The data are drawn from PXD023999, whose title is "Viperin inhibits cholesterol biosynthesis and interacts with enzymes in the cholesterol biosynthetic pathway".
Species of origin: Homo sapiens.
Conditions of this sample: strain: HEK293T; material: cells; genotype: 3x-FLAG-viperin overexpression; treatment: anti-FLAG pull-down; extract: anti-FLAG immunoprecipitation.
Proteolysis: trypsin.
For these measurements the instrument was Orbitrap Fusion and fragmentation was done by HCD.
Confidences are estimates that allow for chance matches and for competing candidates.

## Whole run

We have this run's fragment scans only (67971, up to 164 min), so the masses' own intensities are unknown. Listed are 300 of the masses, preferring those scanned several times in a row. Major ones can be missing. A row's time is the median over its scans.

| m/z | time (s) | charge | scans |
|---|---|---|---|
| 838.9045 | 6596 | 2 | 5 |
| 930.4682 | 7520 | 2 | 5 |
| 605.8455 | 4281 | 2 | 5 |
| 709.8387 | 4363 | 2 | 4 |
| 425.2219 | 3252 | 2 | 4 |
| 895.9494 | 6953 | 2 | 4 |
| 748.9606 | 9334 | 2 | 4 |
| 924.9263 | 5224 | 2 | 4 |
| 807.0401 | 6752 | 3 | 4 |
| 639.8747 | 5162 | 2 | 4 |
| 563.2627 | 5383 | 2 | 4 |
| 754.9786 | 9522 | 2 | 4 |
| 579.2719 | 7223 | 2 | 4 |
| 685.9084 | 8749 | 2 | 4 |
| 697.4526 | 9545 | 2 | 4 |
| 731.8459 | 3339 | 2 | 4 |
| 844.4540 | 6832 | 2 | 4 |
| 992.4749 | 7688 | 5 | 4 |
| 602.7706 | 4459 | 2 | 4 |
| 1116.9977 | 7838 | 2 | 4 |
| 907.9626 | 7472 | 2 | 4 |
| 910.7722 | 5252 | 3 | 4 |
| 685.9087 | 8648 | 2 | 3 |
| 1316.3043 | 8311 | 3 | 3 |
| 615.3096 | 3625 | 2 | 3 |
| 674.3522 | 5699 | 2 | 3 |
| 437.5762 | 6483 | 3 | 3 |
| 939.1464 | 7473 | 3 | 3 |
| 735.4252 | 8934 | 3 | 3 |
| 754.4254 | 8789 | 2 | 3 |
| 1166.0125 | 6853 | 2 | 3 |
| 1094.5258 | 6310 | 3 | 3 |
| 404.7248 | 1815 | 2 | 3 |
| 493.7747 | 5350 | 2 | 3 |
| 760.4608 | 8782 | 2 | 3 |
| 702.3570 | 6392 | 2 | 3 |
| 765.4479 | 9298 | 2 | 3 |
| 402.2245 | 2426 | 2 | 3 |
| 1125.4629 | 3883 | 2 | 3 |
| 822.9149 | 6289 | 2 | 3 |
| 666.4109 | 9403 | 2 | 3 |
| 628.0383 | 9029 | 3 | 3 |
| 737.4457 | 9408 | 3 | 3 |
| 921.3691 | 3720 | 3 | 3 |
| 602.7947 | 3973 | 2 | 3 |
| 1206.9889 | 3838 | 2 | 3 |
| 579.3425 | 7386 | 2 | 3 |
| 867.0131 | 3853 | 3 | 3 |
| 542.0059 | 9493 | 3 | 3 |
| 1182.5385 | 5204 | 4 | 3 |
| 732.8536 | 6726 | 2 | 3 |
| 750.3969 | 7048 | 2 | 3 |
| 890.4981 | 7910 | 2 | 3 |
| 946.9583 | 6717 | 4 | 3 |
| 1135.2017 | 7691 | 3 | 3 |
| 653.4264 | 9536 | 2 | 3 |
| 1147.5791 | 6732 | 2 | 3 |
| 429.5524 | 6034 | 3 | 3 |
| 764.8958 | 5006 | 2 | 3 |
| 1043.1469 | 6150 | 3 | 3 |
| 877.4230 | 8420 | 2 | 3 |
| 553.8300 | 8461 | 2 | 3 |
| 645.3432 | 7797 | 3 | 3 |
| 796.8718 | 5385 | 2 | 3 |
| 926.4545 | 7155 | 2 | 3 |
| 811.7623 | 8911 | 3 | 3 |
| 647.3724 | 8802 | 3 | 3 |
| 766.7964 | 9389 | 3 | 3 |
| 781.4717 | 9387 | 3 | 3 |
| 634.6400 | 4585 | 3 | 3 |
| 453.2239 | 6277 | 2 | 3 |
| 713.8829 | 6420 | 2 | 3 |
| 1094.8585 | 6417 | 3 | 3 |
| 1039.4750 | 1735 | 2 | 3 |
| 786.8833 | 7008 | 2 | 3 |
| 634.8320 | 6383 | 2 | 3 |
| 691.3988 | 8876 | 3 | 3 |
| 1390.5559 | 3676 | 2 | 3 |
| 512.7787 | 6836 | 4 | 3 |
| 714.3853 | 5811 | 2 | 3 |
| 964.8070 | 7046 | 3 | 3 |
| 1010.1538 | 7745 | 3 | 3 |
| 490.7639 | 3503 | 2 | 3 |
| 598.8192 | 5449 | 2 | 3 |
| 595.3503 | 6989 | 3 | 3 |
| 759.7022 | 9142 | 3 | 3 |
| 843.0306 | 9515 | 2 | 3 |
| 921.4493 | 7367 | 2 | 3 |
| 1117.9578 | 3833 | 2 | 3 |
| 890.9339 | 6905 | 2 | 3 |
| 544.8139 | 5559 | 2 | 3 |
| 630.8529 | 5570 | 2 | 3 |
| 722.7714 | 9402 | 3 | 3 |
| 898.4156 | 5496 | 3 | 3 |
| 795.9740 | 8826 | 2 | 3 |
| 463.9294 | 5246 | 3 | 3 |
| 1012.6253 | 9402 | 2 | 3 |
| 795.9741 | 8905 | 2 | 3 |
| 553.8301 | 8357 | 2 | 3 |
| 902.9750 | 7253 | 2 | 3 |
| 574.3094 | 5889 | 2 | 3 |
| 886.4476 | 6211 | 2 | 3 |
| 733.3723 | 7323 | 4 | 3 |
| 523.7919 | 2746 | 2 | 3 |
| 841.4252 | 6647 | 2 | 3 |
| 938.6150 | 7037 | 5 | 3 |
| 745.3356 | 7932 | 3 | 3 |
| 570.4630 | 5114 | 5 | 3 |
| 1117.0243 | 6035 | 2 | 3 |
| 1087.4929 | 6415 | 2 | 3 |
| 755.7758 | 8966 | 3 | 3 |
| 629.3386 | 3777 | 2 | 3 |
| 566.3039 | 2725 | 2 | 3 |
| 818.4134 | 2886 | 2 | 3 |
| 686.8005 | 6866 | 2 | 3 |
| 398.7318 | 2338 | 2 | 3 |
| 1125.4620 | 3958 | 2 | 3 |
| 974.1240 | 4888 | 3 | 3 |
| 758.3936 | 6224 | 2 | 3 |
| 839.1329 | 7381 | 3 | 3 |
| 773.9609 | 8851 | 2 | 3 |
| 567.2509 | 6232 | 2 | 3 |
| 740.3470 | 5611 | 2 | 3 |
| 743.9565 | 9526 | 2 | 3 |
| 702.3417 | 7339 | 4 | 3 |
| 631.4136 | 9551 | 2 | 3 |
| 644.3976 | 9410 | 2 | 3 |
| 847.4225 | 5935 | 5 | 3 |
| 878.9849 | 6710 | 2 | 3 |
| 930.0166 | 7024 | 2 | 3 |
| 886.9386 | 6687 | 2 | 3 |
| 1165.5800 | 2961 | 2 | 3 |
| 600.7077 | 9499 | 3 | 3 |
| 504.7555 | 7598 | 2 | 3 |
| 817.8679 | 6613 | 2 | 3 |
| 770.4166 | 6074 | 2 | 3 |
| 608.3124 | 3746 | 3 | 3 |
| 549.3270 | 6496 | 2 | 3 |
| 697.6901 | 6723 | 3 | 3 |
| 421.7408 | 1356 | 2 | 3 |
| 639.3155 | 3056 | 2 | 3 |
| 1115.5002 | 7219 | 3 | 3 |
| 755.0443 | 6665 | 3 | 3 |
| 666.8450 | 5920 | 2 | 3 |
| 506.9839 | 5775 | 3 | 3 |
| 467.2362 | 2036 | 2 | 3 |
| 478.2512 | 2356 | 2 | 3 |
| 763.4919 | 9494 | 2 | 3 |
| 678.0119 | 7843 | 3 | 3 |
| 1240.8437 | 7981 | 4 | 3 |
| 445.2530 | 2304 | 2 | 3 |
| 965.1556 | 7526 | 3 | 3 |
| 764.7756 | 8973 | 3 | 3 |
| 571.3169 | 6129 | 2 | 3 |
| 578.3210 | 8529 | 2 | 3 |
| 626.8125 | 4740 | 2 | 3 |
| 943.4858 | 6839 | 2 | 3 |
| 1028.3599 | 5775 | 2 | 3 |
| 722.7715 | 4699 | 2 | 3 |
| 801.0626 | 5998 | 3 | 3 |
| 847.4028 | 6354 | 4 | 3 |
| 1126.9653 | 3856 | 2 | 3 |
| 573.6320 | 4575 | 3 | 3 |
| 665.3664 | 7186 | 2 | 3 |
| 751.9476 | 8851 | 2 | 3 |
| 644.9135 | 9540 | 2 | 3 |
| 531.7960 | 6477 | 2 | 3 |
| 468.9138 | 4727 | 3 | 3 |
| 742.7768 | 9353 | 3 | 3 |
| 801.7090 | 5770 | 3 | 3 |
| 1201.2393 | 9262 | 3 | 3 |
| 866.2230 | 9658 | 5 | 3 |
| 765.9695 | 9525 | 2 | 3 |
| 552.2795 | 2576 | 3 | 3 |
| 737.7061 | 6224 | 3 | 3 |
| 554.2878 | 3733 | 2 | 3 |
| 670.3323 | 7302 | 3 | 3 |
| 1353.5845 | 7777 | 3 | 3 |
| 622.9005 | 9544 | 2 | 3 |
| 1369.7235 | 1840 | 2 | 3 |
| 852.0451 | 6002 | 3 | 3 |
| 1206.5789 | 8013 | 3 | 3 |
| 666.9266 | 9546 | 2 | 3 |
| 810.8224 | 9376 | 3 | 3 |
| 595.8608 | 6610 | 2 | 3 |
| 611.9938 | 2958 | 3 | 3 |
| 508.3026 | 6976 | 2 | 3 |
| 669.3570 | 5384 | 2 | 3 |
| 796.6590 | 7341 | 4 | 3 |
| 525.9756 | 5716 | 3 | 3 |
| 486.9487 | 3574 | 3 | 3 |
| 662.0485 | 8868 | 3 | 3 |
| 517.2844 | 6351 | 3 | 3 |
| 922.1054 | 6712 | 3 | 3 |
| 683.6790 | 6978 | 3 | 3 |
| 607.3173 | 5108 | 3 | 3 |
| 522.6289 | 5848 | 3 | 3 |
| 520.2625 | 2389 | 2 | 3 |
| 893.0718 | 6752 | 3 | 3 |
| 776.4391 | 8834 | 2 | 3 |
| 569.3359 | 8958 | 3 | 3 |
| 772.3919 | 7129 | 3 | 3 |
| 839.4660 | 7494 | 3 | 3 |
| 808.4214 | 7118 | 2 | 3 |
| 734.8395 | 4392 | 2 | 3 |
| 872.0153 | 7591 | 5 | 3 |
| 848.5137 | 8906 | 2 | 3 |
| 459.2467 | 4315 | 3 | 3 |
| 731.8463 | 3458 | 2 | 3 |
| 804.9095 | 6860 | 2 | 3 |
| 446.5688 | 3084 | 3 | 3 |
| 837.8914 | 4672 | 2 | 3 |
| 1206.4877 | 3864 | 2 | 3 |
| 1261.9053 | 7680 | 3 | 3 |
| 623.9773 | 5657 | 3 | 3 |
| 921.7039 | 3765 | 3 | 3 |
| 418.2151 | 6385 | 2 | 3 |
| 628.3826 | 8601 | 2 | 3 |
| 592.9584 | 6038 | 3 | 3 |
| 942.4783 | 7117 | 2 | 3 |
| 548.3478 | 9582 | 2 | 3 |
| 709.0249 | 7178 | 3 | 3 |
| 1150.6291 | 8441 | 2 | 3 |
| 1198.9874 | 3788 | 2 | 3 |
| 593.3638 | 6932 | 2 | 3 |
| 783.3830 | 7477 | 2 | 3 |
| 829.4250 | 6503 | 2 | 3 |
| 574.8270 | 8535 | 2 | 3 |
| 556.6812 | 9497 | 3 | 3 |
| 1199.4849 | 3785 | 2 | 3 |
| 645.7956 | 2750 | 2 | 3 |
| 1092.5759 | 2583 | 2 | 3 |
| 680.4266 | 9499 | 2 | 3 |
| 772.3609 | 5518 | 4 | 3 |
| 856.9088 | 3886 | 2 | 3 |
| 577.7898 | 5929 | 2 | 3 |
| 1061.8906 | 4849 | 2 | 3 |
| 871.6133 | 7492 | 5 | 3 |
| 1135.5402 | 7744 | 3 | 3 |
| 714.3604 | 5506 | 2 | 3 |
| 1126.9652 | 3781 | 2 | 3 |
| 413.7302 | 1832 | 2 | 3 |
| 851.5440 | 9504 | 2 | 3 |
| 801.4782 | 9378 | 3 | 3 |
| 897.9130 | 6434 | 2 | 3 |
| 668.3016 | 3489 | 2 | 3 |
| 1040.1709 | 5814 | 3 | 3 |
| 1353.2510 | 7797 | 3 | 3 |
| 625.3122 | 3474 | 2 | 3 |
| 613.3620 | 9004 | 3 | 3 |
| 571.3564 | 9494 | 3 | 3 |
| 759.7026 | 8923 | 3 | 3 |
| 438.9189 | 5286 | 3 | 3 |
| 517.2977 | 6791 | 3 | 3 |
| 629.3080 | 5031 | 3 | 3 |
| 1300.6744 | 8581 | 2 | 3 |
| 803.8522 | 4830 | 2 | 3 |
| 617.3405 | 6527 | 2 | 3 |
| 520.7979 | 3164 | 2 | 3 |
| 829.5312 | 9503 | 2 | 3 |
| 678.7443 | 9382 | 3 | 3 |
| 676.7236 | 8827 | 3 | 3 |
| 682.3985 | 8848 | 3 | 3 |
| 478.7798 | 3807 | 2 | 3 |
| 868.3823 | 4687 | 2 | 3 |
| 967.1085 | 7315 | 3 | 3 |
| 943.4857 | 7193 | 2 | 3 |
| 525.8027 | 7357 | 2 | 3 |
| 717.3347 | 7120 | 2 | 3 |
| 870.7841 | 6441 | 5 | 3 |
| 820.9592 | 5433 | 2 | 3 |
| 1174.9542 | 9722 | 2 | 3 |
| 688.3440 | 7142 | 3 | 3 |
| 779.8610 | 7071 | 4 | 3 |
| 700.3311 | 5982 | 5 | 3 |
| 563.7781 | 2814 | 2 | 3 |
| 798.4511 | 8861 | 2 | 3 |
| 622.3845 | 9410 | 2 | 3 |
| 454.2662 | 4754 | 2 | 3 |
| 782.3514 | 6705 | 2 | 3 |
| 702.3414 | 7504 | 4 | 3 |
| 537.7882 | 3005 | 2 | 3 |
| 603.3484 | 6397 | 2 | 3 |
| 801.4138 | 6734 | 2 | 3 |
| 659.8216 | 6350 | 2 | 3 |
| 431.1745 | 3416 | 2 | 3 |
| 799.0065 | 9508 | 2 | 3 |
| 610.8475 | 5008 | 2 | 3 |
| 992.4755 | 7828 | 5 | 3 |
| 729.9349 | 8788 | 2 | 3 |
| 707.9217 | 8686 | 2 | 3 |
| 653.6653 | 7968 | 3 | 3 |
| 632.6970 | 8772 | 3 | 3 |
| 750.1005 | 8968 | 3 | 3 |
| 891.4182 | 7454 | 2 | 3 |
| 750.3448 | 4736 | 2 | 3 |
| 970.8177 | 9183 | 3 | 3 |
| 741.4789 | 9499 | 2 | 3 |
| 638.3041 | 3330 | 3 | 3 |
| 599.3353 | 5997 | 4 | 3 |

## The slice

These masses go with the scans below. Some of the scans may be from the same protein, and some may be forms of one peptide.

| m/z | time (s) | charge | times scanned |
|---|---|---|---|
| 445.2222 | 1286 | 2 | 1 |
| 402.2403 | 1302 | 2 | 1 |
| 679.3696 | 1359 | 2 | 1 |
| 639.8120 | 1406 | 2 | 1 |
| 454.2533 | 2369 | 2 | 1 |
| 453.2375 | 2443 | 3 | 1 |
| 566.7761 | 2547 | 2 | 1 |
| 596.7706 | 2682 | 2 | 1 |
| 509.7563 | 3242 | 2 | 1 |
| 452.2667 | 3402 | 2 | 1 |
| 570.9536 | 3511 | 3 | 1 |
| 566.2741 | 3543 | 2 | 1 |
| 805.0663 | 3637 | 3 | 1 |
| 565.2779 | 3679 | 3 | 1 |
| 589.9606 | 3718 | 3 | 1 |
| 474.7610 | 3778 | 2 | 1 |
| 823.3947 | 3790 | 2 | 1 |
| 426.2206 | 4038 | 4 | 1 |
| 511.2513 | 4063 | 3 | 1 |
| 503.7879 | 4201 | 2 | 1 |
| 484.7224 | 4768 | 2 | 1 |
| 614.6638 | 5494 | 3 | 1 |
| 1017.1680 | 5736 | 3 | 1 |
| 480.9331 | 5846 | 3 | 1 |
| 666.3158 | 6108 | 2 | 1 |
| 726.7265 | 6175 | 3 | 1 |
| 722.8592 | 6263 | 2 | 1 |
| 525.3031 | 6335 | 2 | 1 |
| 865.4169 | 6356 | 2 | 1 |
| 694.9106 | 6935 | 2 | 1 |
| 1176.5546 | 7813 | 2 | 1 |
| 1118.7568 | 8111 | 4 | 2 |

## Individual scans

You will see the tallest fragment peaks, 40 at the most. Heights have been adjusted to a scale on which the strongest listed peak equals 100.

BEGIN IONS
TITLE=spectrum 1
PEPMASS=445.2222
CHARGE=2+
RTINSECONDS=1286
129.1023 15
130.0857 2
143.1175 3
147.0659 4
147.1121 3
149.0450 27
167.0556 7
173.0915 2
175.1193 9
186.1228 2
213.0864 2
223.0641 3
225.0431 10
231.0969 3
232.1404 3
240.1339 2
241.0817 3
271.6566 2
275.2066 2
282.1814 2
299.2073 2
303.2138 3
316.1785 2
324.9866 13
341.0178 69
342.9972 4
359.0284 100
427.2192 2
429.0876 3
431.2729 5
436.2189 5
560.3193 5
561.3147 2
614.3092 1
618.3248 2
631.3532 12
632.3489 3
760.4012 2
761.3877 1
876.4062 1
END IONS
Matched peaks: y1 +R 175.1193, y2 +K 303.2138, y3 +Q 431.2729, y4 +E 560.3193, y5 +A 631.3532, y5^2 316.1785, y6 +E 760.4012, y4-H2O^2 271.6566, b2-H2O 241.0817, a2 231.0969, parent-H2O^2 436.2189
Top candidate: EEAEQKR
Confidence: 0.85
Also possible: none

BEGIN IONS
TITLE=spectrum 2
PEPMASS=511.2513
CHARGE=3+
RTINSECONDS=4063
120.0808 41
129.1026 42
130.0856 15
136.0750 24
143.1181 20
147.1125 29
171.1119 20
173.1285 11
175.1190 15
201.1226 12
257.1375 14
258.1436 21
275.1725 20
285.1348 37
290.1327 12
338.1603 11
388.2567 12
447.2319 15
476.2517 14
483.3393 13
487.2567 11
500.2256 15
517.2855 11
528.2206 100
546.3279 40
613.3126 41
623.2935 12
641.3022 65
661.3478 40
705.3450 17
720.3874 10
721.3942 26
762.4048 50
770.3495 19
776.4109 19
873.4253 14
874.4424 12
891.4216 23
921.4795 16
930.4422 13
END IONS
Matched peaks: y1 +K 147.1125, y2 +Q 275.1725, y3 +L 388.2567, y5 +GT 546.3279, y6 +D 661.3478, y7 +T 762.4048, b2 +HF 285.1348, b5 +ADG 528.2206, b6 +L 641.3022, b7 +E 770.3495, y1-H2O 129.1026, y1-NH3 130.0856, y2-NH3 258.1436, y8-H2O 873.4253, b3-H2O 338.1603, b6-H2O 623.2935, a2 257.1375, a5 500.2256, a6 613.3126, int. GL-CO 143.1181, int. GL 171.1119, imm F 120.0808
Top candidate: HFADGLETDGTLQK
Confidence: 0.99
Also possible: none

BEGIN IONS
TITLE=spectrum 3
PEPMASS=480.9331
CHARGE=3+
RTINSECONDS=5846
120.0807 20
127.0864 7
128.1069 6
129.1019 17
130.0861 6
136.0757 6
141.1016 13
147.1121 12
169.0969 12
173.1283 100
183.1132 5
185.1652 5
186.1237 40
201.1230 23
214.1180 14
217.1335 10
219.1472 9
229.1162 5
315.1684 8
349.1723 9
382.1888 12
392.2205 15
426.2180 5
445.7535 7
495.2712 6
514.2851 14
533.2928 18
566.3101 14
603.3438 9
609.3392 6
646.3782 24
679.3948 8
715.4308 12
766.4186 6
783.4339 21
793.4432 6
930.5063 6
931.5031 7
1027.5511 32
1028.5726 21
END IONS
Matched peaks: y1 +K 147.1121, y3 +SD 349.1723, y5 +AL 533.2928, y6 +L 646.3782, y7 +H 783.4339, y7^2 392.2205, y8 +F 930.5063, y9 +P 1027.5511, y9^2 514.2851, b2 +TV 201.1230, b3 +N 315.1684, y1-H2O 129.1019, y1-NH3 130.0861, y7-NH3 766.4186, b2-H2O 183.1132, b8-H2O^2 445.7535, a2 173.1283, int. VN-CO 186.1237, int. VN 214.1180, int. PFH 382.1888, int. PFHL 495.2712, int. PFHLA 566.3101, int. PFHLAL 679.3948, imm F 120.0807, y8 M+1 931.5031
Top candidate: TVNVPFHLALSDK
Confidence: 0.99
Also possible: none

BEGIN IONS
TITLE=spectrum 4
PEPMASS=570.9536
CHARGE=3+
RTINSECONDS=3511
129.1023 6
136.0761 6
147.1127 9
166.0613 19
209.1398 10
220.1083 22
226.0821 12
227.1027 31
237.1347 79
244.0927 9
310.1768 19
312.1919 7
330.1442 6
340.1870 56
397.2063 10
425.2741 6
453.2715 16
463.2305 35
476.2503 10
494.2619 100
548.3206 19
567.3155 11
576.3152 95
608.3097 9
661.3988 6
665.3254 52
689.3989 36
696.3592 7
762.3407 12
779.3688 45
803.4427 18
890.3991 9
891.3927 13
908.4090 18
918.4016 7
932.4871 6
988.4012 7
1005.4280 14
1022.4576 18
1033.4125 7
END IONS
Matched peaks: y1 +K 147.1127, y2 +Y 310.1768, y3 +S 397.2063, y4 +P 494.2619, y5 +N 608.3097, y6 +G 665.3254, y7 +N 779.3688, y8 +E 908.4090, y9 +N 1022.4576, b2 +VH 237.1347, b4 +PE 463.2305, b5 +I 576.3152, b6 +I 689.3989, b7 +N 803.4427, b8 +E 932.4871, y1-H2O 129.1023, y4-H2O 476.2503, y7-NH3 762.3407, y8-H2O 890.3991, y8-NH3 891.3927, y9-NH3 1005.4280, a2 209.1398, a5 548.3206, int. NE-H2O 226.0821, int. PE 227.1027, int. NE 244.0927, int. PEI 340.1870, int. PEII 453.2715, int. PEIIN 567.3155, int. PEIINE 696.3592, imm Y 136.0761
Top candidate: VHPEIINENGNPSYK
Confidence: 0.99
Also possible: none

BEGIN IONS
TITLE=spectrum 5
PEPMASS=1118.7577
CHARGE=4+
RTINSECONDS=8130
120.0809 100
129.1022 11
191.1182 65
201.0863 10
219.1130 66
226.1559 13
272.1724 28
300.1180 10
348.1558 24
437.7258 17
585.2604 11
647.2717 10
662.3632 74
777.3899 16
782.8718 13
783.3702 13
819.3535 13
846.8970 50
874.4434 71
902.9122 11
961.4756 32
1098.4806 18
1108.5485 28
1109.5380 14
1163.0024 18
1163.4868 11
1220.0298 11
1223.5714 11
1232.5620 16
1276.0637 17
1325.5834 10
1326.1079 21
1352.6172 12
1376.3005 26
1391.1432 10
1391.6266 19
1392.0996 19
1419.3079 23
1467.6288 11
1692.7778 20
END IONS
Matched peaks: y2 +PR 272.1724, y6 662.3632, y7 +D 777.3899, y8 +P 874.4434, y8^2 437.7258, y9 +S 961.4756, y10 +F 1108.5485, y11 +D 1223.5714, y12 +E 1352.6172, y13 +D 1467.6288, y15 +PK 1692.7778, y15^2 846.8970, y22^2 1276.0637, b2 +FA 219.1130, b3 +E 348.1558, b23^2 1326.1079, b6-H2O 647.2717, b16-H2O^2 902.9122, a2 191.1182, int. AE 201.0863, int. PK 226.1559, int. SPD 300.1180, imm F 120.0809
Top candidate: FAESTEISELSHNFVMVNLEDEEEPKDEDFSPDGGYIPR
Confidence: 0.90
Also possible: none

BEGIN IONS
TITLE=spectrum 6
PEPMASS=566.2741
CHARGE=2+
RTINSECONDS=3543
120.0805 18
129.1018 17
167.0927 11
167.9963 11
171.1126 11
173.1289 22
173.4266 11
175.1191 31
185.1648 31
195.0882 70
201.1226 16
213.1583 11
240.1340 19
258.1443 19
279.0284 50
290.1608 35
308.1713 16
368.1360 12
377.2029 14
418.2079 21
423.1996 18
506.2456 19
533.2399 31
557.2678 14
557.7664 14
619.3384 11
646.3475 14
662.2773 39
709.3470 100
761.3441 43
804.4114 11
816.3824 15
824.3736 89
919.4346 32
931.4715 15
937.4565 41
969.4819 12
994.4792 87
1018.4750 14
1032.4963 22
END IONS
Matched peaks: y1 +R 175.1191, y5 709.3470, y6 +N(deam) 824.3736, y7 +I 937.4565, y8 +G 994.4792, b2 +HG 195.0882, b3 +I 308.1713, b4 +N(deam) 423.1996, b3-H2O 290.1608, a2 167.0927, parent-H2O^2 557.2678, int. GI 171.1126, imm F 120.0805, parent-H2O^2 M+1 557.7664
Top candidate: HGIN(deam)C(cam)FINR
Confidence: 0.98
Also possible: none

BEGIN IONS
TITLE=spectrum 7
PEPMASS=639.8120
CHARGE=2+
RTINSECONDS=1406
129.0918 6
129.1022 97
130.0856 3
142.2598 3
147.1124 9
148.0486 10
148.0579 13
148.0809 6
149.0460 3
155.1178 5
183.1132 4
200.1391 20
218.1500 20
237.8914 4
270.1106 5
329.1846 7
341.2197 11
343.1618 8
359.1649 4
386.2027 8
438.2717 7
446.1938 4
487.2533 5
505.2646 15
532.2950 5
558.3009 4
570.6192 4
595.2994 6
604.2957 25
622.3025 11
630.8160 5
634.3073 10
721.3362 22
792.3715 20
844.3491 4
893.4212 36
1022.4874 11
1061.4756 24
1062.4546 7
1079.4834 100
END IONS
Matched peaks: y1 +K 147.1124, y2 +A 218.1500, y5 +GTE 505.2646, y6 +E 634.3073, y7 +S 721.3362, y8 +A 792.3715, y9 +T 893.4212, y11 +GE 1079.4834, y12^2 +K 604.2957, b2 +AK 200.1391, b4 +GE 386.2027, b5 +T 487.2533, b11 1061.4756, y1-H2O 129.1022, y1-NH3 130.0856, y3-H2O 329.1846, y11-NH3 1062.4546, b2-NH3 183.1132
Top candidate: AKGETASEGTEAK
Confidence: 0.99
Also possible: none

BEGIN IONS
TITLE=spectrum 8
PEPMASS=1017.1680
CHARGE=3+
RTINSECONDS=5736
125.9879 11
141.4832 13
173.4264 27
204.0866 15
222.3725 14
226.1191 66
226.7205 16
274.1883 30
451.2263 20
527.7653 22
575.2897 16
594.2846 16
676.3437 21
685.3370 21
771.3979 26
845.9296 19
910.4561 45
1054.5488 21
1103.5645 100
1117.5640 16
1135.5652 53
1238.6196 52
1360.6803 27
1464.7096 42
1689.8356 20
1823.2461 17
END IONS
Matched peaks: y2 +VR 274.1883, y7 771.3979, y9 +PW 1054.5488, y9^2 527.7653, y11 +PS 1238.6196, y13 +PE 1464.7096, y15 +PQ 1689.8356, b6 685.3370, b8 +PQ 910.4561, b10 +PQ 1135.5652, b12 +PQ 1360.6803, b10-H2O 1117.5640, int. PQ 226.1191, int. PQPQPQ 676.3437
Top candidate: HPPQPQPQPQPQPQPEPSPWGPLDDVR
Confidence: 0.90
Also possible: none

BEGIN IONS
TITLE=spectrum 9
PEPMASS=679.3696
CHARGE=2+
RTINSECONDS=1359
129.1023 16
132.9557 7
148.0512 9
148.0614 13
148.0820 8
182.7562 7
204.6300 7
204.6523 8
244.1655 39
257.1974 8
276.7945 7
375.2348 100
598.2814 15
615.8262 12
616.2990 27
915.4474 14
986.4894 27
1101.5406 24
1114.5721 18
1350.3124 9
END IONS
Matched peaks: y2 +PK 244.1655, y10 1101.5406, b2 +KK 257.1974, b8 915.4474, b9 +A 986.4894, b10 +K 1114.5721, y1-H2O 129.1023
Top candidate: KKAEEEAEAKPK
Confidence: 0.90
Also possible: none

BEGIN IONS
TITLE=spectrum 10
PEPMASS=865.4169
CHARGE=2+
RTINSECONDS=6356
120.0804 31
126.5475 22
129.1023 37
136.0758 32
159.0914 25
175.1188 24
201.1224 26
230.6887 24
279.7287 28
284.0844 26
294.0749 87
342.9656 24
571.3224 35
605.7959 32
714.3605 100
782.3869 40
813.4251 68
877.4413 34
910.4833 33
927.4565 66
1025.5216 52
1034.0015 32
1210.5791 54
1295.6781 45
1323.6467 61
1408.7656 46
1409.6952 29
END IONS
Matched peaks: y2 +C(cam)D 294.0749, b6 714.3605, b7 +V 813.4251, b8 +P 910.4833, b9 +D 1025.5216, b11 +QG 1210.5791, b11^2 605.7959, b12 +L 1323.6467, a12 1295.6781
Top candidate: IMRPTDVPDQGLLC(cam)D
Confidence: 0.99
Also possible: none

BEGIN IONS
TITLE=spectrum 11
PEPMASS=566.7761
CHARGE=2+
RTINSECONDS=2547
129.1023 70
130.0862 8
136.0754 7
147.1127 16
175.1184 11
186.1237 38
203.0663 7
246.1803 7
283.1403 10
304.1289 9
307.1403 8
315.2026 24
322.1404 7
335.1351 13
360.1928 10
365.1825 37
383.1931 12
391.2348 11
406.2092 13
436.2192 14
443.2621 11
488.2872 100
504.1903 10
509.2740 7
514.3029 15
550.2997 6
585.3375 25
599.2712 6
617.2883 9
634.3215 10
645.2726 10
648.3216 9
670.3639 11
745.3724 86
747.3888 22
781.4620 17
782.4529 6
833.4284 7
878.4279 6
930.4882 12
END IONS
Matched peaks: y1 +K 147.1127, y3 +PF 391.2348, y4 +P 488.2872, y5 +C(cam) 648.3216, y6 +P 745.3724, y8 +GK 930.4882, b2 +SD 203.0663, b6 645.2726, y1-H2O 129.1023, y1-NH3 130.0862
Top candidate: SDGKPC(cam)PPFK
Confidence: 0.99
Also possible: none

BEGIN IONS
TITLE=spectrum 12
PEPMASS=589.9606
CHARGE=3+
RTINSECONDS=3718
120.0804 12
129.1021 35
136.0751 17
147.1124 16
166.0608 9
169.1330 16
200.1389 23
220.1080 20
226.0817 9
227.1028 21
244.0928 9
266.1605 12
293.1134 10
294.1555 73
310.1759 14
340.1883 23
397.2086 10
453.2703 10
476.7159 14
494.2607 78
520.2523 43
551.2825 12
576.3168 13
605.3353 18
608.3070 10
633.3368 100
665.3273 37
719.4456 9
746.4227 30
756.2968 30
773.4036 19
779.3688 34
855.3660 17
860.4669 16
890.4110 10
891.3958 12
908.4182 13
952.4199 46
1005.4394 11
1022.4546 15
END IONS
Compared with scan 4, the neutral mass is about 57.02 Da heavier. The peaks in common include that scan's y2, y3, y4, y5, y6, y7, y8 and y9. Shifted by that mass: scan 4's b2 to 294.1555, b4 to 520.2523, b5 to 633.3368, b6 to 746.4227, b7 to 860.4669.
Matched peaks: y1 +K 147.1124, y2 +Y 310.1759, y3 +S 397.2086, y4 +P 494.2607, y5 +N 608.3070, y6 +G 665.3273, y7 +N 779.3688, y8 +E 908.4182, y9 +N 1022.4546, b2 +(cam)-VH 294.1555, b4 +PE 520.2523, b5 +I 633.3368, b6 +I 746.4227, b7 +N 860.4669, y8-H2O 890.4110, y8-NH3 891.3958, y9-NH3 1005.4394, a1 129.1021, a2 266.1605, int. NE-H2O 226.0817, int. PE 227.1028, int. NE 244.0928, int. PEI 340.1883, int. PEII 453.2703, imm Y 136.0751
Top candidate: (cam)-VHPEIINENGNPSYK
Confidence: 0.75
Also possible: none

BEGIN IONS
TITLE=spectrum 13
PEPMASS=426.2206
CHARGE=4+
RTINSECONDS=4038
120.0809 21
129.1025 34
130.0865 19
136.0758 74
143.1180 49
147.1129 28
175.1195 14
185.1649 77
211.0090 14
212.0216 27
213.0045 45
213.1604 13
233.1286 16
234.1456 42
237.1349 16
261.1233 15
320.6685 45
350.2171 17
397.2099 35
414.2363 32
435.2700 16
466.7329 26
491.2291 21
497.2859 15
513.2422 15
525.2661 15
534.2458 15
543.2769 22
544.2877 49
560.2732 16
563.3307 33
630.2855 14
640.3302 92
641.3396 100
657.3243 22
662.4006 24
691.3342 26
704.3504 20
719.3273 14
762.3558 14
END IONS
Matched peaks: y1 +K 147.1129, y2 +S 234.1456, y3 +Y 397.2099, y4 +Y 560.2732, y5 +P 657.3243, b7 704.3504, b9^2 +VE 466.7329, y1-H2O 129.1025, y1-NH3 130.0865, a2 143.1180, imm Y 136.0758
Top candidate: GLSAHTHVELPYYSK
Confidence: 0.99
Also possible: none

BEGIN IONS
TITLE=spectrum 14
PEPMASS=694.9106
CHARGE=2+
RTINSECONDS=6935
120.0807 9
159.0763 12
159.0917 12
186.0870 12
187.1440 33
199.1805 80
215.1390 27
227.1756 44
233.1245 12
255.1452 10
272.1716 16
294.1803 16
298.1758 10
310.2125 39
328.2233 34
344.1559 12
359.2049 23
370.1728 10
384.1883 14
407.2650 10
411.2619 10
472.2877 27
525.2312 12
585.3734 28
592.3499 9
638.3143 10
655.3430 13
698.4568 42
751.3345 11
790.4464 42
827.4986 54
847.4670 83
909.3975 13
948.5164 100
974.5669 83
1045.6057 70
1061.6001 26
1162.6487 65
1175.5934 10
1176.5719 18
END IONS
Matched peaks: y2 +FK 294.1803, y3 +I 407.2650, y5 +NA 592.3499, y7 +PT 790.4464, y8 +G 847.4670, y9 +T 948.5164, y10 +L 1061.6001, y11 +T 1162.6487, b2 +II 227.1756, b3 +T 328.2233, b3-H2O 310.2125, a2 199.1805, int. NA 186.0870, int. IT-CO 187.1440, int. IT 215.1390, int. GPTN 370.1728, int. PTNA 384.1883, imm F 120.0807
Top candidate: IITLTGPTNAIFK
Confidence: 0.99
Also possible: none
Likely also present: ASGQAFELILSPR (2+), giving b2 159.0763, y2 272.1716, b4 344.1559, y3 359.2049, y4 472.2877, y5 585.3734, y6 698.4568, y7 827.4986, y8 974.5669, y9 1045.6057

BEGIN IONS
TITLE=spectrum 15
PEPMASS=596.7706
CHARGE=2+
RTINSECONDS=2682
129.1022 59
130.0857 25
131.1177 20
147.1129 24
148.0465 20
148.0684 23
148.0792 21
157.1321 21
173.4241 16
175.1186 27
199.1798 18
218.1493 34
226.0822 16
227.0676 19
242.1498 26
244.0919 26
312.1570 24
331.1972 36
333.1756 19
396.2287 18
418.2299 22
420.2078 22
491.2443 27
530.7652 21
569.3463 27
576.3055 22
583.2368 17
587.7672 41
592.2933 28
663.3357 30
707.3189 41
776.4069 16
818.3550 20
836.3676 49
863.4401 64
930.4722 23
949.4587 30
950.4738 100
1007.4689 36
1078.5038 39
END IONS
Matched peaks: y1 +K 147.1129, y2 +A 218.1493, y3 +D 333.1756, y4 +S 420.2078, y5 +A 491.2443, y6 +T 592.2933, y7 +D 707.3189, y8 +E 836.3676, b2 +QD 244.0919, y1-H2O 129.1022, y1-NH3 130.0857, y8-H2O 818.3550, b2-H2O 226.0822, b2-NH3 227.0676, b5-H2O 583.2368, parent-H2O^2 587.7672
Top candidate: QDIEDTASDAK
Confidence: 0.99
Also possible: none

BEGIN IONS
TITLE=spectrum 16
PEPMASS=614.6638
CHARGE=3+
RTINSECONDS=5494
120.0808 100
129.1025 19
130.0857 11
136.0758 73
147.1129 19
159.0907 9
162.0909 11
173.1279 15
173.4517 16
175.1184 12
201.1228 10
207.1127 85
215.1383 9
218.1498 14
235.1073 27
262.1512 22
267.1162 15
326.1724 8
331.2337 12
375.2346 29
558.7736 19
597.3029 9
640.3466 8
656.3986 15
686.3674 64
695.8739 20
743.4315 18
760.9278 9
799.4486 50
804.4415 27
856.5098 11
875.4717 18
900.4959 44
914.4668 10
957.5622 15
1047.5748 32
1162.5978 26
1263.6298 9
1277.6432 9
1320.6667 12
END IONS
Matched peaks: y1 +K 147.1129, y2 +A 218.1498, y3 +L 331.2337, y6 +PLD 656.3986, y7 +S 743.4315, y8 +I 856.5098, y9 +T 957.5622, y14^2 760.9278, y15^2 +S 804.4415, b2 +AY 235.1073, y1-H2O 129.1025, y1-NH3 130.0857, y2-NH3 201.1228, y13-NH3^2 695.8739, a2 207.1127, int. PLD 326.1724, imm Y 136.0758
Top candidate: AYSIQGQHTISPLDLAK
Confidence: 0.99
Also possible: none

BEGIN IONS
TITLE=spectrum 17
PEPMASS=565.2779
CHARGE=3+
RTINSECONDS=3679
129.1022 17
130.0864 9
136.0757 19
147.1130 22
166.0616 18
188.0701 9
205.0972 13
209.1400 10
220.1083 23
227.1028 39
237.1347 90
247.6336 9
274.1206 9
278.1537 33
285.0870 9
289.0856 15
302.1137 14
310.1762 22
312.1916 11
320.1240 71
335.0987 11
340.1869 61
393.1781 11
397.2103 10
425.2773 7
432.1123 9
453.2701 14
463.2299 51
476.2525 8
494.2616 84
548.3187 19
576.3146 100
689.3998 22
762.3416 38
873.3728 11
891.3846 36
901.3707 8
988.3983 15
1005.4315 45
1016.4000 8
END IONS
Matched peaks: y1 +K 147.1130, y2 +Y 310.1762, y3 +S 397.2103, y4 +P 494.2616, y4^2 247.6336, y7 +N(-nh3)GN 762.3416, y8 +E 891.3846, y9 +N 1005.4315, b2 +VH 237.1347, b4 +PE 463.2299, b5 +I 576.3146, b6 +I 689.3998, y1-H2O 129.1022, y1-NH3 130.0864, y4-H2O 476.2525, y8-H2O 873.3728, y9-NH3 988.3983, a2 209.1400, a5 548.3187, int. PE 227.1028, int. PEI 340.1869, int. PEII 453.2701, imm Y 136.0757
Top candidate: VHPEIINEN(-nh3)GNPSYK
Confidence: 0.35
Also possible: VHPEIINENGN(-nh3)PSYK - 0.35

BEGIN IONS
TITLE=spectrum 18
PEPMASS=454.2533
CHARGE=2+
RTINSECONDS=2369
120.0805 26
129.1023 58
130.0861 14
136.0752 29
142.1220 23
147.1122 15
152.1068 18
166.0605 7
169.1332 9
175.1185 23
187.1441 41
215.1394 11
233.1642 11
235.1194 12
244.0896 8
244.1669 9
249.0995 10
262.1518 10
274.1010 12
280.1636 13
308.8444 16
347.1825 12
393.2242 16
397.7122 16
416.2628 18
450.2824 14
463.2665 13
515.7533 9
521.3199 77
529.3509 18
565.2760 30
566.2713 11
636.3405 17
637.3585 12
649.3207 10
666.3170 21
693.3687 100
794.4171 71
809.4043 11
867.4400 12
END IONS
Matched peaks: y1 +K 147.1122, y3 +FR 450.2824, y4 +A 521.3199, y5 +D 636.3405, y6 +G 693.3687, y7 +T 794.4171, y7^2 397.7122, b2 +LT 215.1394, y1-H2O 129.1023, y1-NH3 130.0861, a2 187.1441, a3 244.1669, int. TGD 274.1010, imm F 120.0805
Top candidate: LTGDAFRK
Confidence: 0.99
Also possible: none

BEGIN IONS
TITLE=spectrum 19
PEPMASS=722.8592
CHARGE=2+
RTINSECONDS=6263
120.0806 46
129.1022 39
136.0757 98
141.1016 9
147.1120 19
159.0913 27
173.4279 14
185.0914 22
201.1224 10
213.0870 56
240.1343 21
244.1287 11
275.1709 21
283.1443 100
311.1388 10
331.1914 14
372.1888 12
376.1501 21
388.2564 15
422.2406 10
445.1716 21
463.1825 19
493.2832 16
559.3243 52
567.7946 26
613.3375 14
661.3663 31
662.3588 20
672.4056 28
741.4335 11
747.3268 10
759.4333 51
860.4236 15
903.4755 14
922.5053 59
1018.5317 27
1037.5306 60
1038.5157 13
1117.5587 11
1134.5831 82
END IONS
Matched peaks: y1 +K 147.1120, y2 +Q 275.1709, y3 +L 388.2564, y5 +GN 559.3243, y6 +I 672.4056, y7 +S 759.4333, y8 +Y 922.5053, y9 +D 1037.5306, y10 +P 1134.5831, y10^2 567.7946, b2 +YF 311.1388, y1-H2O 129.1022, y7-H2O 741.4335, y10-NH3 1117.5587, a2 283.1443, int. PD-CO 185.0914, int. SI 201.1224, int. PD 213.0870, int. SIGN 372.1888, int. PDY 376.1501, int. PDYS 463.1825, imm F 120.0806, imm Y 136.0757
Top candidate: YFPDYSIGNLQK
Confidence: 0.99
Also possible: none

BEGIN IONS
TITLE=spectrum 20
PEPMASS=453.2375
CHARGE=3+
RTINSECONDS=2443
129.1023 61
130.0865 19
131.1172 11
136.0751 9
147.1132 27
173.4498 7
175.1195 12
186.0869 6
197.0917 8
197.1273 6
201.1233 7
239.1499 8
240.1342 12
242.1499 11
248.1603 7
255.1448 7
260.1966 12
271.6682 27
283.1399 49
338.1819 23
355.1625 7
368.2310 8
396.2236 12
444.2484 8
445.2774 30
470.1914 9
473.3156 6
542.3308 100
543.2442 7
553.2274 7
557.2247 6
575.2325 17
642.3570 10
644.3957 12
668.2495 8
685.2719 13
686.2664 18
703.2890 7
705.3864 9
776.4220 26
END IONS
Matched peaks: y1 +K 147.1132, y2 +L 260.1966, y4 +GQ 445.2774, y5 +P 542.3308, y5^2 271.6682, b2 +LQ 242.1499, y1-H2O 129.1023, y1-NH3 130.0865, int. PGQ 283.1399, int. PGQL 396.2236
Top candidate: LQKDDTDPGQLK
Confidence: 0.90
Also possible: none

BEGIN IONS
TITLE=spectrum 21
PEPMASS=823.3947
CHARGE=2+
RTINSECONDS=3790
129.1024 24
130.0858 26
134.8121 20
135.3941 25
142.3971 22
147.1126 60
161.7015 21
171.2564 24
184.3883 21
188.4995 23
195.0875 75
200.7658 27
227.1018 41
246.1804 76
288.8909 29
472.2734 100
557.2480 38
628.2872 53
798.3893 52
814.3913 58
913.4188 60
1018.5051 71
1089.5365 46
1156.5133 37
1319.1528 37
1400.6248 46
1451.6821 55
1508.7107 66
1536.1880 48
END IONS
Matched peaks: y1 +K 147.1126, y2 +V 246.1804, y4 +PE 472.2734, y10 1018.5051, y11 +A 1089.5365, y15 1451.6821, y16 +G 1508.7107, b2 +HG 195.0875, b6 557.2480, b7 +A 628.2872, b9 +GI 798.3893, b10 +D 913.4188, b15 1400.6248, y1-H2O 129.1024, y1-NH3 130.0858, b13-H2O 1156.5133, parent-H2O^2 814.3913, int. PE 227.1018
Top candidate: HGGTGFAGIDSSSPEVK
Confidence: 0.99
Also possible: none

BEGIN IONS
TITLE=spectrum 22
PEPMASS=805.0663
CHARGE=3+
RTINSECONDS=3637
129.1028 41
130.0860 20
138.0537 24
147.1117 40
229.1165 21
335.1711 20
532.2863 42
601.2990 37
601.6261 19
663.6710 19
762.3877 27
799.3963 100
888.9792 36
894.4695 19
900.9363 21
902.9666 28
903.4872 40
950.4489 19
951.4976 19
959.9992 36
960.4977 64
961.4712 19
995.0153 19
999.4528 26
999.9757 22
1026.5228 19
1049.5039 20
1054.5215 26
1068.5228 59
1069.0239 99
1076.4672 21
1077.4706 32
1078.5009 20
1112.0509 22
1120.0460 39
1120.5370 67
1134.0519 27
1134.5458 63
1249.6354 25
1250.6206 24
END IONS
Matched peaks: y1 +K 147.1117, y3 +GM 335.1711, y9 999.4528, y16^2 900.9363, b17^2 902.9666, b18^2 +N 959.9992, b20^2 +C(cam)G 1068.5228, b21^2 +M 1134.0519, y1-H2O 129.1028, y1-NH3 130.0860, b17-NH3^2 894.4695, b18-NH3^2 951.4976, parent-NH3^3 799.3963, b18^2 M+1 960.4977, b20^2 M+1 1069.0239, b21^2 M+1 1134.5458
Top candidate: EGIVVDRPTRPGHGSFVNC(cam)GMK
Confidence: 0.90
Also possible: none

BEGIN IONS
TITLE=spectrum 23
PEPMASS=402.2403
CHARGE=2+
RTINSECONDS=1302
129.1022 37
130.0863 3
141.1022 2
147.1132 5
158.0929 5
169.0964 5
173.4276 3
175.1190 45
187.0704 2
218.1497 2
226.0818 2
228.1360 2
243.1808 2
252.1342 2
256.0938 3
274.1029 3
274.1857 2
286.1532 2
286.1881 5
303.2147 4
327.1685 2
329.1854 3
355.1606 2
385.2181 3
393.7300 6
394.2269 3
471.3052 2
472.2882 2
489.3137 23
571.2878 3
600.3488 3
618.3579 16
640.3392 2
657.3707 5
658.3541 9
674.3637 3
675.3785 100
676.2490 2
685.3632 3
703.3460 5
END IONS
Matched peaks: y1 +R 175.1190, y2 +K 303.2147, y4 +SV 489.3137, y5 +E 618.3579, y6 +G 675.3785, y1-NH3 158.0929, y2-NH3 286.1881, y4-H2O 471.3052, y4-NH3 472.2882, y5-H2O 600.3488, y6-H2O 657.3707, y6-NH3 658.3541, y6-H2O^2 329.1854, b2-NH3 169.0964, parent-NH3^2 393.7300, int. GE 187.0704, int. GES-H2O 256.0938, int. GES 274.1029
Top candidate: KGESVKR
Confidence: 0.99
Also possible: none

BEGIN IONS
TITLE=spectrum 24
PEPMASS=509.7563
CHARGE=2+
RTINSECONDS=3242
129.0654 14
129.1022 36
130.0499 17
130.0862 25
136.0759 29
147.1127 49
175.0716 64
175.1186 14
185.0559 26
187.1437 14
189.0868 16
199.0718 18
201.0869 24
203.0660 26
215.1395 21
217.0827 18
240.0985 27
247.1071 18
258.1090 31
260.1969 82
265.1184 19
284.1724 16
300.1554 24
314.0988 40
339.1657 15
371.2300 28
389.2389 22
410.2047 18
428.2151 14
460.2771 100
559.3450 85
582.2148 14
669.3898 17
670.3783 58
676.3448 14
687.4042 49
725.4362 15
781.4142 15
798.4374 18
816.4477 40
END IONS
Matched peaks: y1 +K 147.1127, y2 +L 260.1969, y3 +E 389.2389, y4 +A 460.2771, y5 +V 559.3450, y6 +Q 687.4042, y7 +E 816.4477, b2 +DS 203.0660, y1-H2O 129.1022, y1-NH3 130.0862, y3-H2O 371.2300, y6-H2O 669.3898, y6-NH3 670.3783, y7-H2O 798.4374, b2-H2O 185.0559, b3-H2O 314.0988, a2 175.0716, int. SE-CO 189.0868, int. SE-H2O 199.0718, int. AE 201.0869, int. SE 217.0827, int. EQ-H2O 240.0985, int. EQ 258.1090, int. VAE 300.1554, int. EQVA 428.2151
Top candidate: DSEQVAELK
Confidence: 0.99
Also possible: none

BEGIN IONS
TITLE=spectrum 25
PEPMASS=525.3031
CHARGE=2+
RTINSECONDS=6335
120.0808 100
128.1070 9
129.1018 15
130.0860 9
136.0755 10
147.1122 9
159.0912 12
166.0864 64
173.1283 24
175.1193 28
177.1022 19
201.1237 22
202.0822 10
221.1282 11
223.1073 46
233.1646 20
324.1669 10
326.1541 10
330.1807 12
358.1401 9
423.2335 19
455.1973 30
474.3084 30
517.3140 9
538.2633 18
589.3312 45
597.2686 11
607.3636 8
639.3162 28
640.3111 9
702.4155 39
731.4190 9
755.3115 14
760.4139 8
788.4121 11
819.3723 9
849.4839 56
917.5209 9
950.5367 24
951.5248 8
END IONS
Matched peaks: y1 +R 175.1193, y4 +TVV 474.3084, y5 +D 589.3312, y6 +L 702.4155, y7 +F 849.4839, y8 +T 950.5367, b2 +VT 201.1237, b3-H2O 330.1807, a2 173.1283, imm F 120.0808
Top candidate: VTFLDTVVR
Confidence: 0.99
Also possible: none

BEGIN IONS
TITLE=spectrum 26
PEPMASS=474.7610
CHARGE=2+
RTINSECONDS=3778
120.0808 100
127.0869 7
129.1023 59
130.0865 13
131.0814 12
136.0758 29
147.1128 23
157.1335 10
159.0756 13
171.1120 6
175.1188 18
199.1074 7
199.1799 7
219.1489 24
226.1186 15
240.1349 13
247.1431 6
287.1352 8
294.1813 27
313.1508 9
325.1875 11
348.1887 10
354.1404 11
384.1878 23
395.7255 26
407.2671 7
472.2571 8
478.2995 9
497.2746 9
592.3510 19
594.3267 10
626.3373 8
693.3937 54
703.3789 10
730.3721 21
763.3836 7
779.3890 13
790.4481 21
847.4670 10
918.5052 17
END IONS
Compared with scan 14, this peptide measures about 440.30 Da lighter. Shared peaks include that scan's y2, y3, y5, y7 and y8.
Matched peaks: y1 +K 147.1128, y2 +F 294.1813, y3 +I 407.2671, y4 +A 478.2995, y5 +N 592.3510, y6 +T 693.3937, y7 +P 790.4481, y7^2 395.7255, y8 +G 847.4670, b2 +TG 159.0756, y1-H2O 129.1023, y1-NH3 130.0865, a2 131.0814, int. PT-CO 171.1120, int. PT 199.1074, int. TNA 287.1352, int. PTN 313.1508, int. PTNA 384.1878, int. PTNAI 497.2746, imm F 120.0808
Top candidate: TGPTNAIFK
Confidence: 0.99
Also possible: none

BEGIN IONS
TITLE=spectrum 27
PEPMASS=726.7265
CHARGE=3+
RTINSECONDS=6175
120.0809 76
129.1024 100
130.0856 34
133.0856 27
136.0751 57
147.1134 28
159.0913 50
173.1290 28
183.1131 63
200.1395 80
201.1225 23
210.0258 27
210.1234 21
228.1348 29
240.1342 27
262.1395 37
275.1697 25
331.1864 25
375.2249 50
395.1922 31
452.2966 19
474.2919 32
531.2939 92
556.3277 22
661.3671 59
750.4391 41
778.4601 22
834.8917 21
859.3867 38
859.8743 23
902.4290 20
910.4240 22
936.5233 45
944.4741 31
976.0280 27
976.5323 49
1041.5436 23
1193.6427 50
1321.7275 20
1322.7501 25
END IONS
Matched peaks: y1 +K 147.1134, y2 +D 262.1395, y3 +L 375.2249, y4 +V 474.2919, y6 +YI 750.4391, y10 1193.6427, y11 +K 1321.7275, y11^2 661.3671, y17^2 976.0280, b2 +QV 228.1348, y1-H2O 129.1024, y1-NH3 130.0856, y9-NH3^2 531.2939, b2-H2O 210.1234, a2 200.1395, int. VT-CO 173.1290, int. VT-H2O 183.1131, int. VT 201.1225, imm Y 136.0751, y17^2 M+1 976.5323
Top candidate: QVTTAENLKDQTVYIVLDK
Confidence: 0.90
Also possible: none

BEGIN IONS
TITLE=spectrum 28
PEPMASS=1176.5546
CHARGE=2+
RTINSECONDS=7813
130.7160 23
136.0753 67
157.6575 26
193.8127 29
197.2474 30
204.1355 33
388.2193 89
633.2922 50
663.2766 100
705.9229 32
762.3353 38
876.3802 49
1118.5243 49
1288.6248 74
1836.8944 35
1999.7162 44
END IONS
Matched peaks: y2 +GK 204.1355, y4 +PS 388.2193, y6 +C(cam)D 663.2766, y7 +V 762.3353, y8 +N 876.3802, y10 +LE 1118.5243, y12 +GL 1288.6248, b6-H2O 633.2922, imm Y 136.0753
Top candidate: ISYTDAEGNLGLLENVC(cam)DPSGK
Confidence: 0.90
Also possible: none

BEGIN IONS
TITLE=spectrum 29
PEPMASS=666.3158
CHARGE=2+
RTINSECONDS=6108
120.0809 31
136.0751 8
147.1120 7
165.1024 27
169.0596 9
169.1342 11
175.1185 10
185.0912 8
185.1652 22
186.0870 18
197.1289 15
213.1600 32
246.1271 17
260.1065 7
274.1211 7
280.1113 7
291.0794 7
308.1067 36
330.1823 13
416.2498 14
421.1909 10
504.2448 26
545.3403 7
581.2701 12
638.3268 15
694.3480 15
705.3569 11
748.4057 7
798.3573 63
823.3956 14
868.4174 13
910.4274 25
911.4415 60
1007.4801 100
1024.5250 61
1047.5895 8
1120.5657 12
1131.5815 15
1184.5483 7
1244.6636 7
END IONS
Matched peaks: y1 +R 175.1185, y5 638.3268, y6 +C(cam) 798.3573, y7 +I 911.4415, y8 +L 1024.5250, y9 +C(cam) 1184.5483, b2 +FC(cam) 308.1067, b3 +L 421.1909, a2 280.1113, int. C(cam)L-CO 246.1271, int. C(cam)L 274.1211, imm F 120.0809, imm Y 136.0751
Top candidate: FC(cam)LIC(cam)NYVSR
Confidence: 0.99
Also possible: none

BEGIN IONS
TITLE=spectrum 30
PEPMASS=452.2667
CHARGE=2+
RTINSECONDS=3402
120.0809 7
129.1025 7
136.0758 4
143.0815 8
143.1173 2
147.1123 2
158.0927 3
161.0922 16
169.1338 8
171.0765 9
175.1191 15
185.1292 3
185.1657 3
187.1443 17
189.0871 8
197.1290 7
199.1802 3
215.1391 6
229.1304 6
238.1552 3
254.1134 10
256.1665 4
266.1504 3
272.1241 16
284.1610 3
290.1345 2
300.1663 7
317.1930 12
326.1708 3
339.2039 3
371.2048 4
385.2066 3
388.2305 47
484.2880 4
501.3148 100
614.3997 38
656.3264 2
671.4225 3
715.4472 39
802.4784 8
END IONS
Matched peaks: y1 +R 175.1191, y3 +AA 317.1930, y4 +A 388.2305, y5 +L 501.3148, y6 +I 614.3997, y7 +T 715.4472, y8 +S 802.4784, b2 +TS 189.0871, b3 +T 290.1345, y1-NH3 158.0927, y2-NH3 229.1304, y3-NH3 300.1663, y4-NH3 371.2048, y5-NH3 484.2880, b2-H2O 171.0765, b3-H2O 272.1241, b4-H2O 385.2066, a2 161.0922, int. AA 143.0815, int. LA 185.1292, int. TI-CO 187.1443, int. TI-H2O 197.1290, int. TI 215.1391, int. LAA 256.1665
Top candidate: TSTILAAAR
Confidence: 0.99
Also possible: none

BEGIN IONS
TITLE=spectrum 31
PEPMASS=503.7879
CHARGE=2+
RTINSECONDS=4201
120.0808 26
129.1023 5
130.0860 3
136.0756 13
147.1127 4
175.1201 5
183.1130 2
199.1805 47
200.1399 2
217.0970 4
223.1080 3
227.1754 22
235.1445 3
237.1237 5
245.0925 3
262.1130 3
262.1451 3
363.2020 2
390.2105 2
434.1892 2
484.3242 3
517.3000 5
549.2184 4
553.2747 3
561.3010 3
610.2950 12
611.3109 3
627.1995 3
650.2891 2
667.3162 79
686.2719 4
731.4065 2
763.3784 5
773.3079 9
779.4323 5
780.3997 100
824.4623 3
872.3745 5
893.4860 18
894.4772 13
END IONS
Matched peaks: y1 +R 175.1201, y3 +QS 390.2105, y4 +Y 553.2747, y5 +G 610.2950, y6 +G 667.3162, y7 +L 780.3997, y8 +L 893.4860, b2 +IL 227.1754, y6-NH3 650.2891, y7-NH3 763.3784, a2 199.1805, imm Y 136.0756
Top candidate: ILLGGYQSR
Confidence: 0.99
Also possible: none
Likely also present: FNLTYVSHDGDDK (3+), giving y1 147.1127, y4 434.1892, y5 549.2184, y6 686.2719, y7 773.3079, y8 872.3745

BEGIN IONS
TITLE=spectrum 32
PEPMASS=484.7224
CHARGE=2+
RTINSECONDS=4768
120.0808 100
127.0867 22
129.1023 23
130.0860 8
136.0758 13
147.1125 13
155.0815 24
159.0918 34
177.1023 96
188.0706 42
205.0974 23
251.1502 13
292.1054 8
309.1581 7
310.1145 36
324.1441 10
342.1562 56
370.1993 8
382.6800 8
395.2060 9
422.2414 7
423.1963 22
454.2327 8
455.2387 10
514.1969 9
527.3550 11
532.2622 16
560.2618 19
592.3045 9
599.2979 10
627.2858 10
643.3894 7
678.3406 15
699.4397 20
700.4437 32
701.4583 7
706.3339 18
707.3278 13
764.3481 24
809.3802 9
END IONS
Matched peaks: y2 +HW 342.1562, y3 +I 455.2387, y4 +H 592.3045, y5 +D 707.3278, b2 +GF 205.0974, b5 +GDH 514.1969, b6 +I 627.2858, b7 +H 764.3481, b7^2 382.6800, y2-H2O 324.1441, a2 177.1023, a6 599.2979, int. HI 251.1502, int. GDH 310.1145, int. GDHI 423.1963, imm F 120.0808, imm W 159.0918
Top candidate: GFGDHIHW
Confidence: 0.99
Also possible: none

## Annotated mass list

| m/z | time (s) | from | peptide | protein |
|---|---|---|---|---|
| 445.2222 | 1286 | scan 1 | EEAEQKR | CAPRIN1 |
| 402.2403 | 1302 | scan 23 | KGESVKR | PCBP1 |
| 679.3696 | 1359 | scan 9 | KKAEEEAEAKPK | DDX23 |
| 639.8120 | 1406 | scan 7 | AKGETASEGTEAK | WDHD1 |
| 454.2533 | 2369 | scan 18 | LTGDAFRK | TXNDC12 |
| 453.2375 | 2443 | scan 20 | LQKDDTDPGQLK | ORC5 |
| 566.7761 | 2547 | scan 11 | SDGKPC(cam)PPFK | RFC4 |
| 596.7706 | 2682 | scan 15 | QDIEDTASDAK | RFX5 |
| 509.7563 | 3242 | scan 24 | DSEQVAELK | USO1 |
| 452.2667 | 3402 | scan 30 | TSTILAAAR | RFC4 |
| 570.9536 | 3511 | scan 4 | VHPEIINENGNPSYK | TXNDC12 |
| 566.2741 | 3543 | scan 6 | HGIN(deam)C(cam)FINR | CCT2 |
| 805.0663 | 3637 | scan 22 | EGIVVDRPTRPGHGSFVNC(cam)GMK | SPOUT1 |
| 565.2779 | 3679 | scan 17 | VHPEIINEN(-nh3)GNPSYK (only a guess) | TXNDC12, if the peptide is right |
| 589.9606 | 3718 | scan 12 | (cam)-VHPEIINENGNPSYK (uncertain) | TXNDC12, if the peptide is right |
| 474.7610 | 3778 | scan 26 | TGPTNAIFK | PCBP1 |
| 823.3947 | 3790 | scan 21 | HGGTGFAGIDSSSPEVK | PCBP1 |
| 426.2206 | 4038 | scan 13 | GLSAHTHVELPYYSK | ORC5 |
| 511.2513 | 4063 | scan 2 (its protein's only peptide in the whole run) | HFADGLETDGTLQK | DSN1 (rests on one peptide) |
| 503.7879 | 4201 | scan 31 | ILLGGYQSR | CDC5L |
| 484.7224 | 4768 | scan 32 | GFGDHIHW | TXNDC12 |
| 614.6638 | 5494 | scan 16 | AYSIQGQHTISPLDLAK | PCBP1 |
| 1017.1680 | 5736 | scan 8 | HPPQPQPQPQPQPQPEPSPWGPLDDVR | MMP24OS |
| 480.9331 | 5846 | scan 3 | TVNVPFHLALSDK | RAB3GAP2 |
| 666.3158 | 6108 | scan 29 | FC(cam)LIC(cam)NYVSR | RFC4 |
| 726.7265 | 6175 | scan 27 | QVTTAENLKDQTVYIVLDK | ORC5 |
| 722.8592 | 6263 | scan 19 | YFPDYSIGNLQK | ORC5 |
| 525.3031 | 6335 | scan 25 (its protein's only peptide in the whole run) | VTFLDTVVR | ATG2A (rests on one peptide) |
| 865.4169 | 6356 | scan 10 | IMRPTDVPDQGLLC(cam)D | PPP1CA (or a close relative) |
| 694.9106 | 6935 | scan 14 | IITLTGPTNAIFK | PCBP1 |
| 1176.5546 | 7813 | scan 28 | ISYTDAEGNLGLLENVC(cam)DPSGK | WDHD1 |
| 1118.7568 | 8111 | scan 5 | FAESTEISELSHNFVMVNLEDEEEPKDEDFSPDGGYIPR | TXNDC12 |

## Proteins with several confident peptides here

- Scans 4, 5, 18 and 32: 4 peptides of Thioredoxin domain-containing protein 12 (TXNDC12, O95881). These scans cover residues 33-40, 76-114, 124-138 and 158-165 of its 172 residues. Scans 12 and 17 may belong here too.
- Scans 7 and 28: 2 peptides of WD repeat and HMG-box DNA-binding protein 1 (WDHD1, O75717). These scans cover residues 288-309 and 1069-1081 of its 1129 residues.
- Scans 11, 29 and 30: 3 peptides of Replication factor C subunit 4 (RFC4, P35249). These scans cover residues 85-93, 136-145 and 176-185 of its 363 residues.
- Scans 13, 19, 20 and 27: 4 peptides of Origin recognition complex subunit 5 (ORC5, O43913). These scans cover residues 108-126, 178-189 and 281-307 of its 435 residues.
- Scans 14, 16, 21, 23 and 26: 5 peptides of Poly(rC)-binding protein 1 (PCBP1, Q15365). These scans cover residues 32-38, 58-70, 221-237 and 252-268 of its 356 residues.